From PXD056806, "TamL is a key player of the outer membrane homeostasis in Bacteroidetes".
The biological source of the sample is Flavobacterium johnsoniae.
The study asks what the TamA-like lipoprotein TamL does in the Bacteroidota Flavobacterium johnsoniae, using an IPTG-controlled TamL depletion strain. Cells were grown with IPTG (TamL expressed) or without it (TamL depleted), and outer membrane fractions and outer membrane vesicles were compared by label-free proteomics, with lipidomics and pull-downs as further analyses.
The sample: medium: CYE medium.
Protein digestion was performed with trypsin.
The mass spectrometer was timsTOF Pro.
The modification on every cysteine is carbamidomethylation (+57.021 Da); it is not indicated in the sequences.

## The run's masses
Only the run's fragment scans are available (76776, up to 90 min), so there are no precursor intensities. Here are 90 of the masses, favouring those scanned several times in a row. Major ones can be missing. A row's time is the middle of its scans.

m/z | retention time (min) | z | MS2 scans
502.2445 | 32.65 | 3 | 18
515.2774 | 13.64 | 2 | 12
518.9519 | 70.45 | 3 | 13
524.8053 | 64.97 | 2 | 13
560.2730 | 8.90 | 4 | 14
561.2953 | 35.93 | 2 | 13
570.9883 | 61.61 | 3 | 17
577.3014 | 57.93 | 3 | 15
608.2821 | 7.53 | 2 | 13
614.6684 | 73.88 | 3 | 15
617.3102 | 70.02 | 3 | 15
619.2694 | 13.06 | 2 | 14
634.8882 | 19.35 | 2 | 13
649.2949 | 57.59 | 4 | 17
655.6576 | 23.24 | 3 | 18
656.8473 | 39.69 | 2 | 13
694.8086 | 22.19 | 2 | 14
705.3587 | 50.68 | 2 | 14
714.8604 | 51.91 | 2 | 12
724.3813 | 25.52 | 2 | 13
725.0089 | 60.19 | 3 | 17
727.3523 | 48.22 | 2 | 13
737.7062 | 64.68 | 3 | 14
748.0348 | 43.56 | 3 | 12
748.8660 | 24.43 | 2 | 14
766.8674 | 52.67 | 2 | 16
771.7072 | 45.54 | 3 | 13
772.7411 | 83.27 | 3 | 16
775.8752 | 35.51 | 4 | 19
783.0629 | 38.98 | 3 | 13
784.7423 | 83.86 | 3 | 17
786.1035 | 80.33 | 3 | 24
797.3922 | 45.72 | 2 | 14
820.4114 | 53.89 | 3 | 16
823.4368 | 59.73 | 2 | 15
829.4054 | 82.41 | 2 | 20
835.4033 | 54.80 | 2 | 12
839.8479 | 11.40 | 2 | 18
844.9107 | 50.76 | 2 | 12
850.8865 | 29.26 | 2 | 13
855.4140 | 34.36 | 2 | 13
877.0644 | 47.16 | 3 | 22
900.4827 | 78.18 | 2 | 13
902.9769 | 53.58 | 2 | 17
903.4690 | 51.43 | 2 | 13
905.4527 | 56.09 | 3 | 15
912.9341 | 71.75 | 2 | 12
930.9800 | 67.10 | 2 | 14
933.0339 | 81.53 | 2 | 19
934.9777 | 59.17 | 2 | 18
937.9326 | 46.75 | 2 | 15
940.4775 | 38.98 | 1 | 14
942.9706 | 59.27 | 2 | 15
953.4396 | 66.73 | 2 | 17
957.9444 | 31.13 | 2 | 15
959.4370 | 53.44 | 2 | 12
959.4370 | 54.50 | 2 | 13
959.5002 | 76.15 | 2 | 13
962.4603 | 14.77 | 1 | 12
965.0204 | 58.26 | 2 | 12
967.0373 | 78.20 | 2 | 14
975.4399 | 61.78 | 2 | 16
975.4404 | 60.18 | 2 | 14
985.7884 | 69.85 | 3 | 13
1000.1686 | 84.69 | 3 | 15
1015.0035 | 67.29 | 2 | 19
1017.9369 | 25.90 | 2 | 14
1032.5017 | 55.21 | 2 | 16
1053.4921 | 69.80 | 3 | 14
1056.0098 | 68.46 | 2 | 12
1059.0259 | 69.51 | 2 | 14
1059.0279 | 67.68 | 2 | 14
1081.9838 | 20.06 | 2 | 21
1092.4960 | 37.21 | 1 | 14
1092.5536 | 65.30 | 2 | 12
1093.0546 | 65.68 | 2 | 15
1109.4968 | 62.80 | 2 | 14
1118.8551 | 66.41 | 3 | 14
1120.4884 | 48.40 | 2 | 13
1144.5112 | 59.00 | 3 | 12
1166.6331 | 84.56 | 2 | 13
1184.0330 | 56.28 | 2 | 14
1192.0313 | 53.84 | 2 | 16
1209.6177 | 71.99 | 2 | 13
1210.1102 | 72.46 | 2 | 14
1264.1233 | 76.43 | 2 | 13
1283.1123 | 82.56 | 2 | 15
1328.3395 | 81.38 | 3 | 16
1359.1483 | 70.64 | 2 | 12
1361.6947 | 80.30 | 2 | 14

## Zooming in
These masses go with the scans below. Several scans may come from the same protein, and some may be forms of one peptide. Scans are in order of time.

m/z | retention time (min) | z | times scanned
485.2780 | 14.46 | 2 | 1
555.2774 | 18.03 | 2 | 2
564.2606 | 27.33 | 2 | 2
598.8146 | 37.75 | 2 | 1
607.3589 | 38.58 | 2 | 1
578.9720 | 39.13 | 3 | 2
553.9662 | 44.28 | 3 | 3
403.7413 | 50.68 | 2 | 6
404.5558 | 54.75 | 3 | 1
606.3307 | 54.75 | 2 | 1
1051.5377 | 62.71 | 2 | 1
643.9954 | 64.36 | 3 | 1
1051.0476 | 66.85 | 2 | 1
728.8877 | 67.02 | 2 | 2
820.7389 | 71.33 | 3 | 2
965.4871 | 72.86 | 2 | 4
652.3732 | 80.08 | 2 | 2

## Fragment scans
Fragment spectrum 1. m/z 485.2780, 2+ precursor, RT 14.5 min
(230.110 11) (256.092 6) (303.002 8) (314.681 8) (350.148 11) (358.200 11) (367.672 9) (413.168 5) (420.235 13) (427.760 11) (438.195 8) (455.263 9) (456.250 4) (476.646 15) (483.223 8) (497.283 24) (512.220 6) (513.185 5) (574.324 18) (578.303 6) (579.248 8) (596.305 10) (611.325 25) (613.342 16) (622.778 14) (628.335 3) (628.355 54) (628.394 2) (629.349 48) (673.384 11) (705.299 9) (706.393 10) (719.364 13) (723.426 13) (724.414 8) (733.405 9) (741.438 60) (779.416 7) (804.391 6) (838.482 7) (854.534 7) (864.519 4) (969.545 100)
Matched peaks:
314.681,y5++
427.760,y7++
456.250,b4
497.283,y4-NH3
611.325,y5-NH3
628.355,y5
724.414,y6-NH3
741.438,y6
854.534,y7
Call: DLINRPNK
Reliability: 0.95

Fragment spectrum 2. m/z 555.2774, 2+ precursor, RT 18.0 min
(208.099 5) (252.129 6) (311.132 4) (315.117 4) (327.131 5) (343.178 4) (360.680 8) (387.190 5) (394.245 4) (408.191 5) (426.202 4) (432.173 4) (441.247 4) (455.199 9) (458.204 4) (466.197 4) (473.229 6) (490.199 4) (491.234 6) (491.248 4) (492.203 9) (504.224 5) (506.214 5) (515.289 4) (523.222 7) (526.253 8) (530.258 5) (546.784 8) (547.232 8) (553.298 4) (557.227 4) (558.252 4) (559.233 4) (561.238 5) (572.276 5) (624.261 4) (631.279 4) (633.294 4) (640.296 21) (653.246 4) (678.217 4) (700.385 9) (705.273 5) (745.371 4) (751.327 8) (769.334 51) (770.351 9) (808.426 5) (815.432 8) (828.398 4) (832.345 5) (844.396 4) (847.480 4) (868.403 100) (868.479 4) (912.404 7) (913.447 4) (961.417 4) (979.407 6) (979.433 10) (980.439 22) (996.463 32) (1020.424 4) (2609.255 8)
Matched peaks:
526.253,y4
640.296,y5
751.327,y6-H2O
769.334,y6
868.403,y7
979.433,y8-NH3
996.463,y8
Call: LQVENSEYK
Reliability: 0.99

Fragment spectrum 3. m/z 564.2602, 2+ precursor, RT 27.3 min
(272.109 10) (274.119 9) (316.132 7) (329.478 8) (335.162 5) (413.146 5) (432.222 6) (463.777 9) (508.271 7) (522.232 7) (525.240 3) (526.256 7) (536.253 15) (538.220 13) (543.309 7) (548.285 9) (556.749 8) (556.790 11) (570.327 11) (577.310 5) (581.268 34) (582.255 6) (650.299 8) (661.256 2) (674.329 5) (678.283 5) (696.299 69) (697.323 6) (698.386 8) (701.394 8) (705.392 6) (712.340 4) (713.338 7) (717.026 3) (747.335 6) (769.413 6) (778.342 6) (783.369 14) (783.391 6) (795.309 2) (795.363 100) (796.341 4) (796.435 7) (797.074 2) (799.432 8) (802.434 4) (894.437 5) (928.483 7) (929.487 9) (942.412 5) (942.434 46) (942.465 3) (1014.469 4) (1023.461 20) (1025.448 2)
Matched peaks:
432.222,y4
582.255,b5
678.283,b6-H2O
696.299,b6
Call: GYDFVNNGNK
Reliability: 0.60

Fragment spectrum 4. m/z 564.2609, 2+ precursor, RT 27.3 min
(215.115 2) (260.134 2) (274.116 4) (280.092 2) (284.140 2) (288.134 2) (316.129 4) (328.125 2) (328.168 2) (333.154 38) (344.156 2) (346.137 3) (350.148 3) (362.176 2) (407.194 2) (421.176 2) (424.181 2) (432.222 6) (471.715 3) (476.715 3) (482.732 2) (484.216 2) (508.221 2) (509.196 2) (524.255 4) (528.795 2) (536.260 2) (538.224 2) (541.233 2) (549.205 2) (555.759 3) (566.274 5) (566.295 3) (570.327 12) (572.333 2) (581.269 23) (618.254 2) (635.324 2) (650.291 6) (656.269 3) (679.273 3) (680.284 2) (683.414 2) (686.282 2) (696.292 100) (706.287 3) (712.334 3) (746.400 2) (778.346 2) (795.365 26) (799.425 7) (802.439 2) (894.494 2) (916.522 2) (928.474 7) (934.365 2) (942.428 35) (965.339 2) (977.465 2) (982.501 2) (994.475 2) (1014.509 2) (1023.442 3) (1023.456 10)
Matched peaks:
432.222,y4
679.273,b6-NH3
696.292,b6
Call: GYDFVNNGNK
Reliability: 0.45

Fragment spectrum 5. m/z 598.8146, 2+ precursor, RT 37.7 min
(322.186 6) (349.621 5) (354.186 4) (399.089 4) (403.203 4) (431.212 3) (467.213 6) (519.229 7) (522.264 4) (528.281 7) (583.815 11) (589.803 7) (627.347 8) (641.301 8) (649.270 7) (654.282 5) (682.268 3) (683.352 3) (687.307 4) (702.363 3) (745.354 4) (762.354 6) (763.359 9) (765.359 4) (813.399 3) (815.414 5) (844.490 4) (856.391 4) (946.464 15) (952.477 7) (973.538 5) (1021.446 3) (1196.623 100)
Matched peaks:
322.186,b3
403.203,y4
589.803,parent-H2O++
649.270,y6
762.354,y7
1196.623,parent
Call: HLAIIMDGNGR
Reliability: 0.99

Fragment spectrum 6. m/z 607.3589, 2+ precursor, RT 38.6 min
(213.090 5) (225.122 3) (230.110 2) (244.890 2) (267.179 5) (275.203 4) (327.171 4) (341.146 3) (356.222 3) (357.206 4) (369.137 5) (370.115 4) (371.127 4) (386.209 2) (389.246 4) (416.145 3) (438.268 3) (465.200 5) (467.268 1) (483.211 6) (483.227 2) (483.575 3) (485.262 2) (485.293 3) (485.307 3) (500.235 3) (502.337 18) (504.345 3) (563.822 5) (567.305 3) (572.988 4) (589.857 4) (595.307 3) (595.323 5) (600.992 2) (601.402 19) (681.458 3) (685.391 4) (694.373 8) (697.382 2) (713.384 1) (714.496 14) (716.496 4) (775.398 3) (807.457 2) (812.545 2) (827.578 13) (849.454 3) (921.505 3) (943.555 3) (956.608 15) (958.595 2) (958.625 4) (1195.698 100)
Matched peaks:
230.110,a2
275.203,y2
369.137,b3-H2O
389.246,y3
483.211,b4-NH3
485.262,internal-EELL
485.307,y4-NH3
500.235,b4
502.337,y4
595.307,b5-H2O
601.402,y5
694.373,b6-H2O
714.496,y6
807.457,b7-H2O
827.578,y7
921.505,b8-H2O
956.608,y8
Call: QEELLVLNKK
Reliability: 0.99

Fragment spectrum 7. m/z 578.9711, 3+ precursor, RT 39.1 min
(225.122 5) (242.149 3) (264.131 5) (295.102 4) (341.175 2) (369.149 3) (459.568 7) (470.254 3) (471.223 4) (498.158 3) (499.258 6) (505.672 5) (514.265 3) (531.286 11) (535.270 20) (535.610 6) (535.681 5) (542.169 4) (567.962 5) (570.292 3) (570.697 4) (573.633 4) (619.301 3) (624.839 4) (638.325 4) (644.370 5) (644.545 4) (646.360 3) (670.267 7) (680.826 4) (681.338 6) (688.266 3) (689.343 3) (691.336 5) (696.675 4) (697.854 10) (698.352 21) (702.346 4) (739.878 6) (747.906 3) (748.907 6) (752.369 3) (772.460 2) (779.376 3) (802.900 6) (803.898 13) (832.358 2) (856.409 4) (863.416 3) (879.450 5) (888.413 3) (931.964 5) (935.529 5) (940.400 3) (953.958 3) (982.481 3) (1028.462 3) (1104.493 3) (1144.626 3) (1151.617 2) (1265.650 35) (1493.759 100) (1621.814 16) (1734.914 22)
Relative to scan 2, this peptide measures about 625.35 Da heavier. Moved by the same mass: that scan's y4 to 1151.617 (y9 here), y5 to 1265.650 (y10 here), y7 to 1493.759 (y12 here), y8 to 1621.814 (y13 here).
Matched peaks:
225.122,b2-NH3
242.149,b2
470.254,b4
514.265,y4-NH3
531.286,y4
644.370,y5
689.343,y11-NH3++
697.854,y11++
772.460,y6
802.900,y13-NH3++
935.529,y7
1151.617,y9
1265.650,y10
1493.759,y12
1621.814,y13
Call: LQVENSEYKIQEVR
Reliability: 0.99

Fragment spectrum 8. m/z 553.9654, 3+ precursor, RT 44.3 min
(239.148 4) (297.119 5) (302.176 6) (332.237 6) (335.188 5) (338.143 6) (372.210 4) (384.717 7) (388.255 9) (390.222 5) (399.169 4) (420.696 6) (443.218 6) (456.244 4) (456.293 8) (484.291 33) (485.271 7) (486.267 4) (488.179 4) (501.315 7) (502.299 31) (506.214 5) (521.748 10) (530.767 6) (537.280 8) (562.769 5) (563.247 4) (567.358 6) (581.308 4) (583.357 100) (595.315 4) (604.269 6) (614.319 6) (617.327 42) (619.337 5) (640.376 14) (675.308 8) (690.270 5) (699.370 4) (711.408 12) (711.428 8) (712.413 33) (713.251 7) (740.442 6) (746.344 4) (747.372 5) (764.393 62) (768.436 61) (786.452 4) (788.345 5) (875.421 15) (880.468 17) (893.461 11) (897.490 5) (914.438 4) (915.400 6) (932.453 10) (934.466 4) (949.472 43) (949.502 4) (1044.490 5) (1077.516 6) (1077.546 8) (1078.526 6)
Matched peaks:
239.148,b2-NH3
388.255,y4
456.244,internal-DIVQ
456.293,a4
484.291,b4
485.271,y5-NH3
502.299,y5
583.357,b5
617.327,y6
711.408,b6
740.442,a7
747.372,y7-NH3
764.393,y7
768.436,b7
875.421,y8-NH3
932.453,y9-NH3
949.472,y9
Call: VRDIVQGQFDNGLAK
Reliability: 0.99

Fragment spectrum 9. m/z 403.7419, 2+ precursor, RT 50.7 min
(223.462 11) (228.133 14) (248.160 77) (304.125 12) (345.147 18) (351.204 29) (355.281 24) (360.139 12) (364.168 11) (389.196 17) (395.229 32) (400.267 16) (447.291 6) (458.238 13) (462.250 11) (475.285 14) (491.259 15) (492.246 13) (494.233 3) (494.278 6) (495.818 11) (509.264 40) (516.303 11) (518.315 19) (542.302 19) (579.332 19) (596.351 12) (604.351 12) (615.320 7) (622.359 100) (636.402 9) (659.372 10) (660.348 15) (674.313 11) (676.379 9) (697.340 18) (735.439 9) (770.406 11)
Matched peaks:
228.133,internal-LN
248.160,y2
395.229,y3
491.259,y4-H2O
492.246,y4-NH3
542.302,b5-NH3
604.351,y5-H2O
622.359,y5
735.439,y6
Call: ALLNFTK
Reliability: 0.99

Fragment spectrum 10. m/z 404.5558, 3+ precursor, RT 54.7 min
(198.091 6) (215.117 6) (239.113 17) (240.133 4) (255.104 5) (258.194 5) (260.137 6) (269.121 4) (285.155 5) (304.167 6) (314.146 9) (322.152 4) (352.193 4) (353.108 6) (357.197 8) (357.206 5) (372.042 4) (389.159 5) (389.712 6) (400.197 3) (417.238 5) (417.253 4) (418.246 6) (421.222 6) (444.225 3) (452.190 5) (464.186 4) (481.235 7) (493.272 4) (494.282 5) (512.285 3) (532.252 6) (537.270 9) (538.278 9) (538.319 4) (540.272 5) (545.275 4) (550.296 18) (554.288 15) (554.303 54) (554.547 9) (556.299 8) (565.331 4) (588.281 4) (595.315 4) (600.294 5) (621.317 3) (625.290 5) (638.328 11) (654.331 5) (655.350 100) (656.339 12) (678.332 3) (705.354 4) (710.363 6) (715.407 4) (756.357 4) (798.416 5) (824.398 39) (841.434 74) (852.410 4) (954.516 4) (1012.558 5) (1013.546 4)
Matched peaks:
239.113,internal-TH
240.133,b3-H2O
304.167,y2
417.253,y3
421.222,y6++
444.225,internal-SGLW
537.270,y4-NH3
538.278,internal-LWTH
554.303,y4
638.328,y5-NH3
655.350,y5
824.398,y6-NH3
841.434,y6
954.516,y7
Call: LSGLWTHLER
Reliability: 0.99

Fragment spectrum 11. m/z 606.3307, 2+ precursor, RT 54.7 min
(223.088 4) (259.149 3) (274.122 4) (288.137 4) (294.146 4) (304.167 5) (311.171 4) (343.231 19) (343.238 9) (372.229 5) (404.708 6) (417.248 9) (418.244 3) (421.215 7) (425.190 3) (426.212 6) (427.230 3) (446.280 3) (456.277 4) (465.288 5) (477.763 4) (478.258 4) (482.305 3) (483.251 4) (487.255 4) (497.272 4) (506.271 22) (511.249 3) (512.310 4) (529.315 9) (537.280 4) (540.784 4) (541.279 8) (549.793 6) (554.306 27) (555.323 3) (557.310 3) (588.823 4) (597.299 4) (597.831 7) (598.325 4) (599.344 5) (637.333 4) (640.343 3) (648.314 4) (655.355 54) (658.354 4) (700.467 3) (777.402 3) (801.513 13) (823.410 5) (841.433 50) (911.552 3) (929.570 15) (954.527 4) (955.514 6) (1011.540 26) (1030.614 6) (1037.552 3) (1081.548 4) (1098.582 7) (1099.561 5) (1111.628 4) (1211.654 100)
Same neutral mass as scan 10, in a different charge state and at about the same time. Recurring here: that scan's y2, y3, y4, y5, y6, y6++ and y7.
Matched peaks:
288.137,internal-WT
304.167,y2
417.248,y3
421.215,y6++
477.763,y7++
497.272,y8-H2O++
506.271,y8++
529.315,a5
537.280,y4-NH3
540.784,y9-H2O++
541.279,y9-NH3++
549.793,y9++
554.306,y4
557.310,b5
637.333,y5-H2O
640.343,b6-H2O
655.355,y5
658.354,b6
777.402,b7-H2O
823.410,y6-H2O
841.433,y6
954.527,y7
1011.540,y8
1037.552,b9
1081.548,y9-NH3
1098.582,y9
1211.654,parent
Call: LSGLWTHLER
Reliability: 0.99

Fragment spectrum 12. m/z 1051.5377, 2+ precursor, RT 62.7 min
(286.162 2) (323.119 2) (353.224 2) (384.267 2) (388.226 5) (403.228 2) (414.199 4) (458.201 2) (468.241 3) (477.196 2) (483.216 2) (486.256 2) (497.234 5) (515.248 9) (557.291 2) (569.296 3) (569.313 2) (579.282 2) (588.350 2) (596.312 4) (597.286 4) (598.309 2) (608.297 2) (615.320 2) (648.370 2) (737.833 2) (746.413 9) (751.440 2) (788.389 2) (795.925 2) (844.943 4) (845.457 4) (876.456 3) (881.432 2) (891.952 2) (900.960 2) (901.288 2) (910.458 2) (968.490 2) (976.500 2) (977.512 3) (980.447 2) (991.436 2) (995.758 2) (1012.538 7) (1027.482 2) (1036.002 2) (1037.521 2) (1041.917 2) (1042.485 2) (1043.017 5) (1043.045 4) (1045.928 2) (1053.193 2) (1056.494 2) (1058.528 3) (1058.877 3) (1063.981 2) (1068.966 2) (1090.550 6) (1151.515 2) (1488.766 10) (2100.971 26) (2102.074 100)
Matched peaks:
388.226,y3
414.199,b4
497.234,b5-H2O
515.248,b5
588.350,y5
596.312,b6-H2O
597.286,b6-NH3
746.413,y7
844.943,y16++
881.432,b9-H2O
900.960,y17-NH3++
976.500,y9
1012.538,b10
1043.017,parent-NH3++
1090.550,y10
1488.766,y14
2102.074,parent
Call: GNIETVN(deam)GLINTETGTVNVR
Reliability: 0.85

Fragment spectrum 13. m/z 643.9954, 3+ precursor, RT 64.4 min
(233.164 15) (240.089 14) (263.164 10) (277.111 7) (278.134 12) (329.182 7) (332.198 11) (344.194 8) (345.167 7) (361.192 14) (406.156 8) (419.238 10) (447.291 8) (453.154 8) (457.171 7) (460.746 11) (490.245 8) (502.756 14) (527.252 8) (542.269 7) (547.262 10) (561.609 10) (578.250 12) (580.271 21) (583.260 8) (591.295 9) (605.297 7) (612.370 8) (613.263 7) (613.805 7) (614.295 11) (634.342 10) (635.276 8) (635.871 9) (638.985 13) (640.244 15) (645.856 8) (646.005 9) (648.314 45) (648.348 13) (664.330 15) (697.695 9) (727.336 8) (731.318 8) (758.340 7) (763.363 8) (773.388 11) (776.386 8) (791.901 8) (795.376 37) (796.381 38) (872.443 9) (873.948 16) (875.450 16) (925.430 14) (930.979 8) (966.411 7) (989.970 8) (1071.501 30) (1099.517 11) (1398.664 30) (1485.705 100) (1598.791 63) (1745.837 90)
Matched peaks:
332.198,b3
580.271,y4
613.805,y9++
664.330,y10++
727.336,y5
796.381,b14-NH3++
1398.664,y11
1485.705,y12
1598.791,y13
1745.837,y14
Call: ALFISATQKENFEEFR
Reliability: 0.99
Looks chimeric with: SEFEFGTEWR, charge 2, m/z 644.29; its peaks: y3 490.245, y4 591.295, y5 648.314, y6 795.376

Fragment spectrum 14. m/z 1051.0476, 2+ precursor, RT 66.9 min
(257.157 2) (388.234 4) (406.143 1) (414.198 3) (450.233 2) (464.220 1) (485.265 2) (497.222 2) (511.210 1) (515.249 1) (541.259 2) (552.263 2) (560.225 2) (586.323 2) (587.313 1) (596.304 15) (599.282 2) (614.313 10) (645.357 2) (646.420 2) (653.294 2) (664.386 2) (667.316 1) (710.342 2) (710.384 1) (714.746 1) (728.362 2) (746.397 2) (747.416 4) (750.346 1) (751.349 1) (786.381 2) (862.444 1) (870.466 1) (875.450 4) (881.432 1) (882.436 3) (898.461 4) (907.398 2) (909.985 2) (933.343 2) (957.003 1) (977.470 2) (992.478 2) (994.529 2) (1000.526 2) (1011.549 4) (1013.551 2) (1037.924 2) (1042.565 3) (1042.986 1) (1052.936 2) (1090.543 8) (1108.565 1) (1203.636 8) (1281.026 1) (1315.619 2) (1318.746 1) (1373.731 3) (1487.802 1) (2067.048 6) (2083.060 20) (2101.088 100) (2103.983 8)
Compared with scan 12, this peptide measures about 0.98 Da lighter. Recurring here: scan 12's b4, b5, y3 and y10. Moved by the same mass: scan 12's b10 to 1011.549, y14 to 1487.802.
Matched peaks:
257.157,a3
388.234,y3
414.198,b4
515.249,b5
596.304,b6-H2O
614.313,b6
645.357,y6
710.342,b7-H2O
728.362,b7
870.466,a9
875.450,y8
881.432,b9-NH3
898.461,b9
957.003,y18-NH3++
994.529,b10-NH3
1011.549,b10
1013.551,y19-H2O++
1090.543,y10
1108.565,b11-NH3
1203.636,y11
1373.731,y13
1487.802,y14
2101.088,parent
Call: GNIETVNGLINTETGTVNVR
Reliability: 0.90

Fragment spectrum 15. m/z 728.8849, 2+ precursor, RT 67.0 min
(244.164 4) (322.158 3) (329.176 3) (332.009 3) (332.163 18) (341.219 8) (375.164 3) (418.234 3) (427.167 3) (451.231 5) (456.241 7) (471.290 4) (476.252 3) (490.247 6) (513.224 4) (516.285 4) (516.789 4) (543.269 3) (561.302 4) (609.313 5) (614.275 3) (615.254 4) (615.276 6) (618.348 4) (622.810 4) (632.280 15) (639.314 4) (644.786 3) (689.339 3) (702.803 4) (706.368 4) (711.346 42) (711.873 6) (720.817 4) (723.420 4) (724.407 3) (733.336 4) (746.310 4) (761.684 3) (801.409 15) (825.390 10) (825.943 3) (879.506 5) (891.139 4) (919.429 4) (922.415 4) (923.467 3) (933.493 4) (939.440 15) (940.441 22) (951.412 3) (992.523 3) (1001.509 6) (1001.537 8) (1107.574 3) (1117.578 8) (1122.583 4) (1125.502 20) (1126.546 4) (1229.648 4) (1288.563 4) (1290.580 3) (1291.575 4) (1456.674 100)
Matched peaks:
244.164,y2
341.219,b3
456.241,b4
471.290,y4
543.269,b5
801.409,y7
1001.537,y9
1229.648,y11
Call: NLLDSIDQSNLPK
Reliability: 0.90

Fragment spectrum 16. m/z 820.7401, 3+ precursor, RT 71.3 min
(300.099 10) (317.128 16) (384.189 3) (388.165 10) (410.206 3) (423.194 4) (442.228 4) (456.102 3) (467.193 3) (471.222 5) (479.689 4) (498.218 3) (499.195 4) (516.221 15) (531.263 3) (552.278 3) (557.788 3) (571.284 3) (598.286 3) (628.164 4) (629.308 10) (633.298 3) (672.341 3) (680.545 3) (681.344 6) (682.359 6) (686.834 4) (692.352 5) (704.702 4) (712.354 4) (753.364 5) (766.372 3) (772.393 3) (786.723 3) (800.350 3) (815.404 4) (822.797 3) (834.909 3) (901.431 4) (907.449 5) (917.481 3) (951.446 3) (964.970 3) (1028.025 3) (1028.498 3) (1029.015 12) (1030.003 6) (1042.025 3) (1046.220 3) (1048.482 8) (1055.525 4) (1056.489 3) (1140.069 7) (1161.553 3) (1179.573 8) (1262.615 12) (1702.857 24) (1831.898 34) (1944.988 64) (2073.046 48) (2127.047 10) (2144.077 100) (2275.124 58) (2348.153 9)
Matched peaks:
300.099,b3-NH3
317.128,b3
388.165,b4
442.228,internal-AQIE
471.222,internal-IENN
498.218,b5-H2O
499.195,b5-NH3
516.221,b5
629.308,b6
672.341,y11-H2O++
681.344,y11++
901.431,y7-H2O
907.449,y15-H2O++
1028.025,y17-H2O++
1028.498,y17-NH3++
1048.482,y8
1262.615,y10
1702.857,y14
1831.898,y15
1944.988,y16
2073.046,y17
2127.047,y18-NH3
2144.077,y18
2275.124,y19
Call: NAMAQIENNLVTIENQKENMR
Reliability: 0.99

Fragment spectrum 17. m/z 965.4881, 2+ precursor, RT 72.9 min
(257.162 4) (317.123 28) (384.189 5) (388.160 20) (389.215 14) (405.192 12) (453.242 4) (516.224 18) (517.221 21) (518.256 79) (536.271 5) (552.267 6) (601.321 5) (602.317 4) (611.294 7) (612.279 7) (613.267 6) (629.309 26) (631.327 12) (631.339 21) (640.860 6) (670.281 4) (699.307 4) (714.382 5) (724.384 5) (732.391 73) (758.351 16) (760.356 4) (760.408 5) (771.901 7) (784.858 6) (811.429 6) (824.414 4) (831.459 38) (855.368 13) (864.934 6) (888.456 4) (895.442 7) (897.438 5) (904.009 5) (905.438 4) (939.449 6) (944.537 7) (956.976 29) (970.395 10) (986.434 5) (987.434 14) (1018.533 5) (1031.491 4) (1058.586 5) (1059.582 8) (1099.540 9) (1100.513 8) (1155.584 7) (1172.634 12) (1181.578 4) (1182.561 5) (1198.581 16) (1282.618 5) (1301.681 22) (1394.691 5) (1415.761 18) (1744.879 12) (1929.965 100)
Compared with scan 16, the neutral mass is about 530.24 Da lighter. Shared peaks include that scan's b3, b4, b5 and b6. Shifted by that mass: that scan's y8 to 518.256 (y4 here), y10 to 732.391 (y6 here), y14 to 1172.634 (y10 here), y15 to 1301.681 (y11 here), y19 to 1744.879 (y15 here).
Matched peaks:
257.162,y2-H2O
317.123,b3
388.160,b4
389.215,y3
516.224,b5
518.256,y4
611.294,b6-H2O
612.279,b6-NH3
629.309,b6
631.339,y5
714.382,y6-H2O
732.391,y6
758.351,b7
771.901,y13++
831.459,y7
855.368,b8-NH3
944.537,y8
956.976,parent-NH3++
986.434,b9
1058.586,y9
1099.540,b10
1155.584,y10-NH3
1172.634,y10
1181.578,b11-NH3
1198.581,b11
1282.618,b12-NH3
1301.681,y11
1394.691,b13-H2O
1744.879,y15
1929.965,parent
Call: NAMAQIENNLVTIENQK
Reliability: 0.99

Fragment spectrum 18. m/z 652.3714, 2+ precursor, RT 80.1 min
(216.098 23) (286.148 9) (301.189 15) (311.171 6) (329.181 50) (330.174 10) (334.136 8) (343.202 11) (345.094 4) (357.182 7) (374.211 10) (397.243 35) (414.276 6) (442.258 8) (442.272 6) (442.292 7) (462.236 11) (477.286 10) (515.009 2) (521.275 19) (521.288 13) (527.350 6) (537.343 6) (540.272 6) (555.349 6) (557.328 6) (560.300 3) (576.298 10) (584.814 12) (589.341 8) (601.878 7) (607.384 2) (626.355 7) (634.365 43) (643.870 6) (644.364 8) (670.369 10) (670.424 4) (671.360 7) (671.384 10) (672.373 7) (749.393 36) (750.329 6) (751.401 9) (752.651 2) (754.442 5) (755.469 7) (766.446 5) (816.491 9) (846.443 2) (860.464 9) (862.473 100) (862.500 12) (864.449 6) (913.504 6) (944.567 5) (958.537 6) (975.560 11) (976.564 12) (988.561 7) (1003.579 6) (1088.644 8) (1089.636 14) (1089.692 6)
Matched peaks:
216.098,b2
286.148,y2-NH3
301.189,a3
311.171,b3-H2O
329.181,b3
357.182,y3-NH3
374.211,y3
442.272,b4
521.288,y4
527.350,a5
537.343,b5-H2O
555.349,b5
634.365,y5
670.369,b6
749.393,y6
862.473,y7
913.504,b8-NH3
958.537,y8-NH3
975.560,y8
976.564,y8 M+1
1088.644,y9
Call: TNLILDIFAQR
Reliability: 0.99

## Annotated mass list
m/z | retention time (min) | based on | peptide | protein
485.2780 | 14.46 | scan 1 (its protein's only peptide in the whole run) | DLINRPNK | 4-hydroxybenzoate polyprenyltransferase (A0A1M6QNU4) (rests on one peptide)
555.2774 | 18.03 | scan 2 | LQVENSEYK | Outer membrane protein TolC (A0A1M5H402)
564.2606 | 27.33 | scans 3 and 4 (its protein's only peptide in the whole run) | GYDFVNNGNK (uncertain) | DUF4007 domain-containing protein (A5FFI8), if the peptide is right (rests on one peptide)
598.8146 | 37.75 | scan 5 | HLAIIMDGNGR | Isoprenyl transferase (A5FJ91)
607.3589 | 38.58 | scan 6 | QEELLVLNKK | Outer membrane protein TolC (A0A1M5H402)
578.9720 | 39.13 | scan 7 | LQVENSEYKIQEVR | Outer membrane protein TolC (A0A1M5H402)
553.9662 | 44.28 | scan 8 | VRDIVQGQFDNGLAK | Outer membrane protein TolC (A0A1M5H402)
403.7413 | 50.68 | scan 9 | ALLNFTK | Efflux transporter, RND family, MFP subunit (A5FCD4)
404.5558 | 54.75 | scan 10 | LSGLWTHLER | hflX
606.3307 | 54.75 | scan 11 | LSGLWTHLER | hflX
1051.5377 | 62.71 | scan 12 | GNIETVN(deam)GLINTETGTVNVR | Efflux transporter, RND family, MFP subunit (A5FCD4)
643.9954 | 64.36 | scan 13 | ALFISATQKENFEEFR | hflX
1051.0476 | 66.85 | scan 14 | GNIETVNGLINTETGTVNVR | Efflux transporter, RND family, MFP subunit (A5FCD4)
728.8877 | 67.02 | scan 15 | NLLDSIDQSNLPK | Isoprenyl transferase (A5FJ91)
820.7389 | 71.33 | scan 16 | NAMAQIENNLVTIENQKENMR | Outer membrane protein TolC (A0A1M5H402)
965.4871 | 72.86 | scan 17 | NAMAQIENNLVTIENQK | Outer membrane protein TolC (A0A1M5H402)
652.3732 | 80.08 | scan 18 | TNLILDIFAQR | hflX

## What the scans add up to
- Scans 2, 6, 7, 8, 16 and 17: 6 peptides of Outer membrane protein TolC (SAMN05444388_101684, A0A1M5H402). These scans cover residues 44-57, 174-188, 264-273 and 361-381 of its 444 residues.
- Scans 5 and 15: 2 peptides of Isoprenyl transferase (Fjoh_1691, A5FJ91). These scans cover residues 2-25 of its 246 residues.
- Scans 9, 12 and 14: 2 peptides of Efflux transporter, RND family, MFP subunit (Fjoh_4132, A5FCD4). These scans cover residues 219-225 and 255-274 of its 384 residues.
- Scans 10, 11, 13 and 18: 3 peptides of GTPase HflX (hflX, A5FKR3). These scans cover residues 108-118, 140-149 and 360-375 of its 409 residues.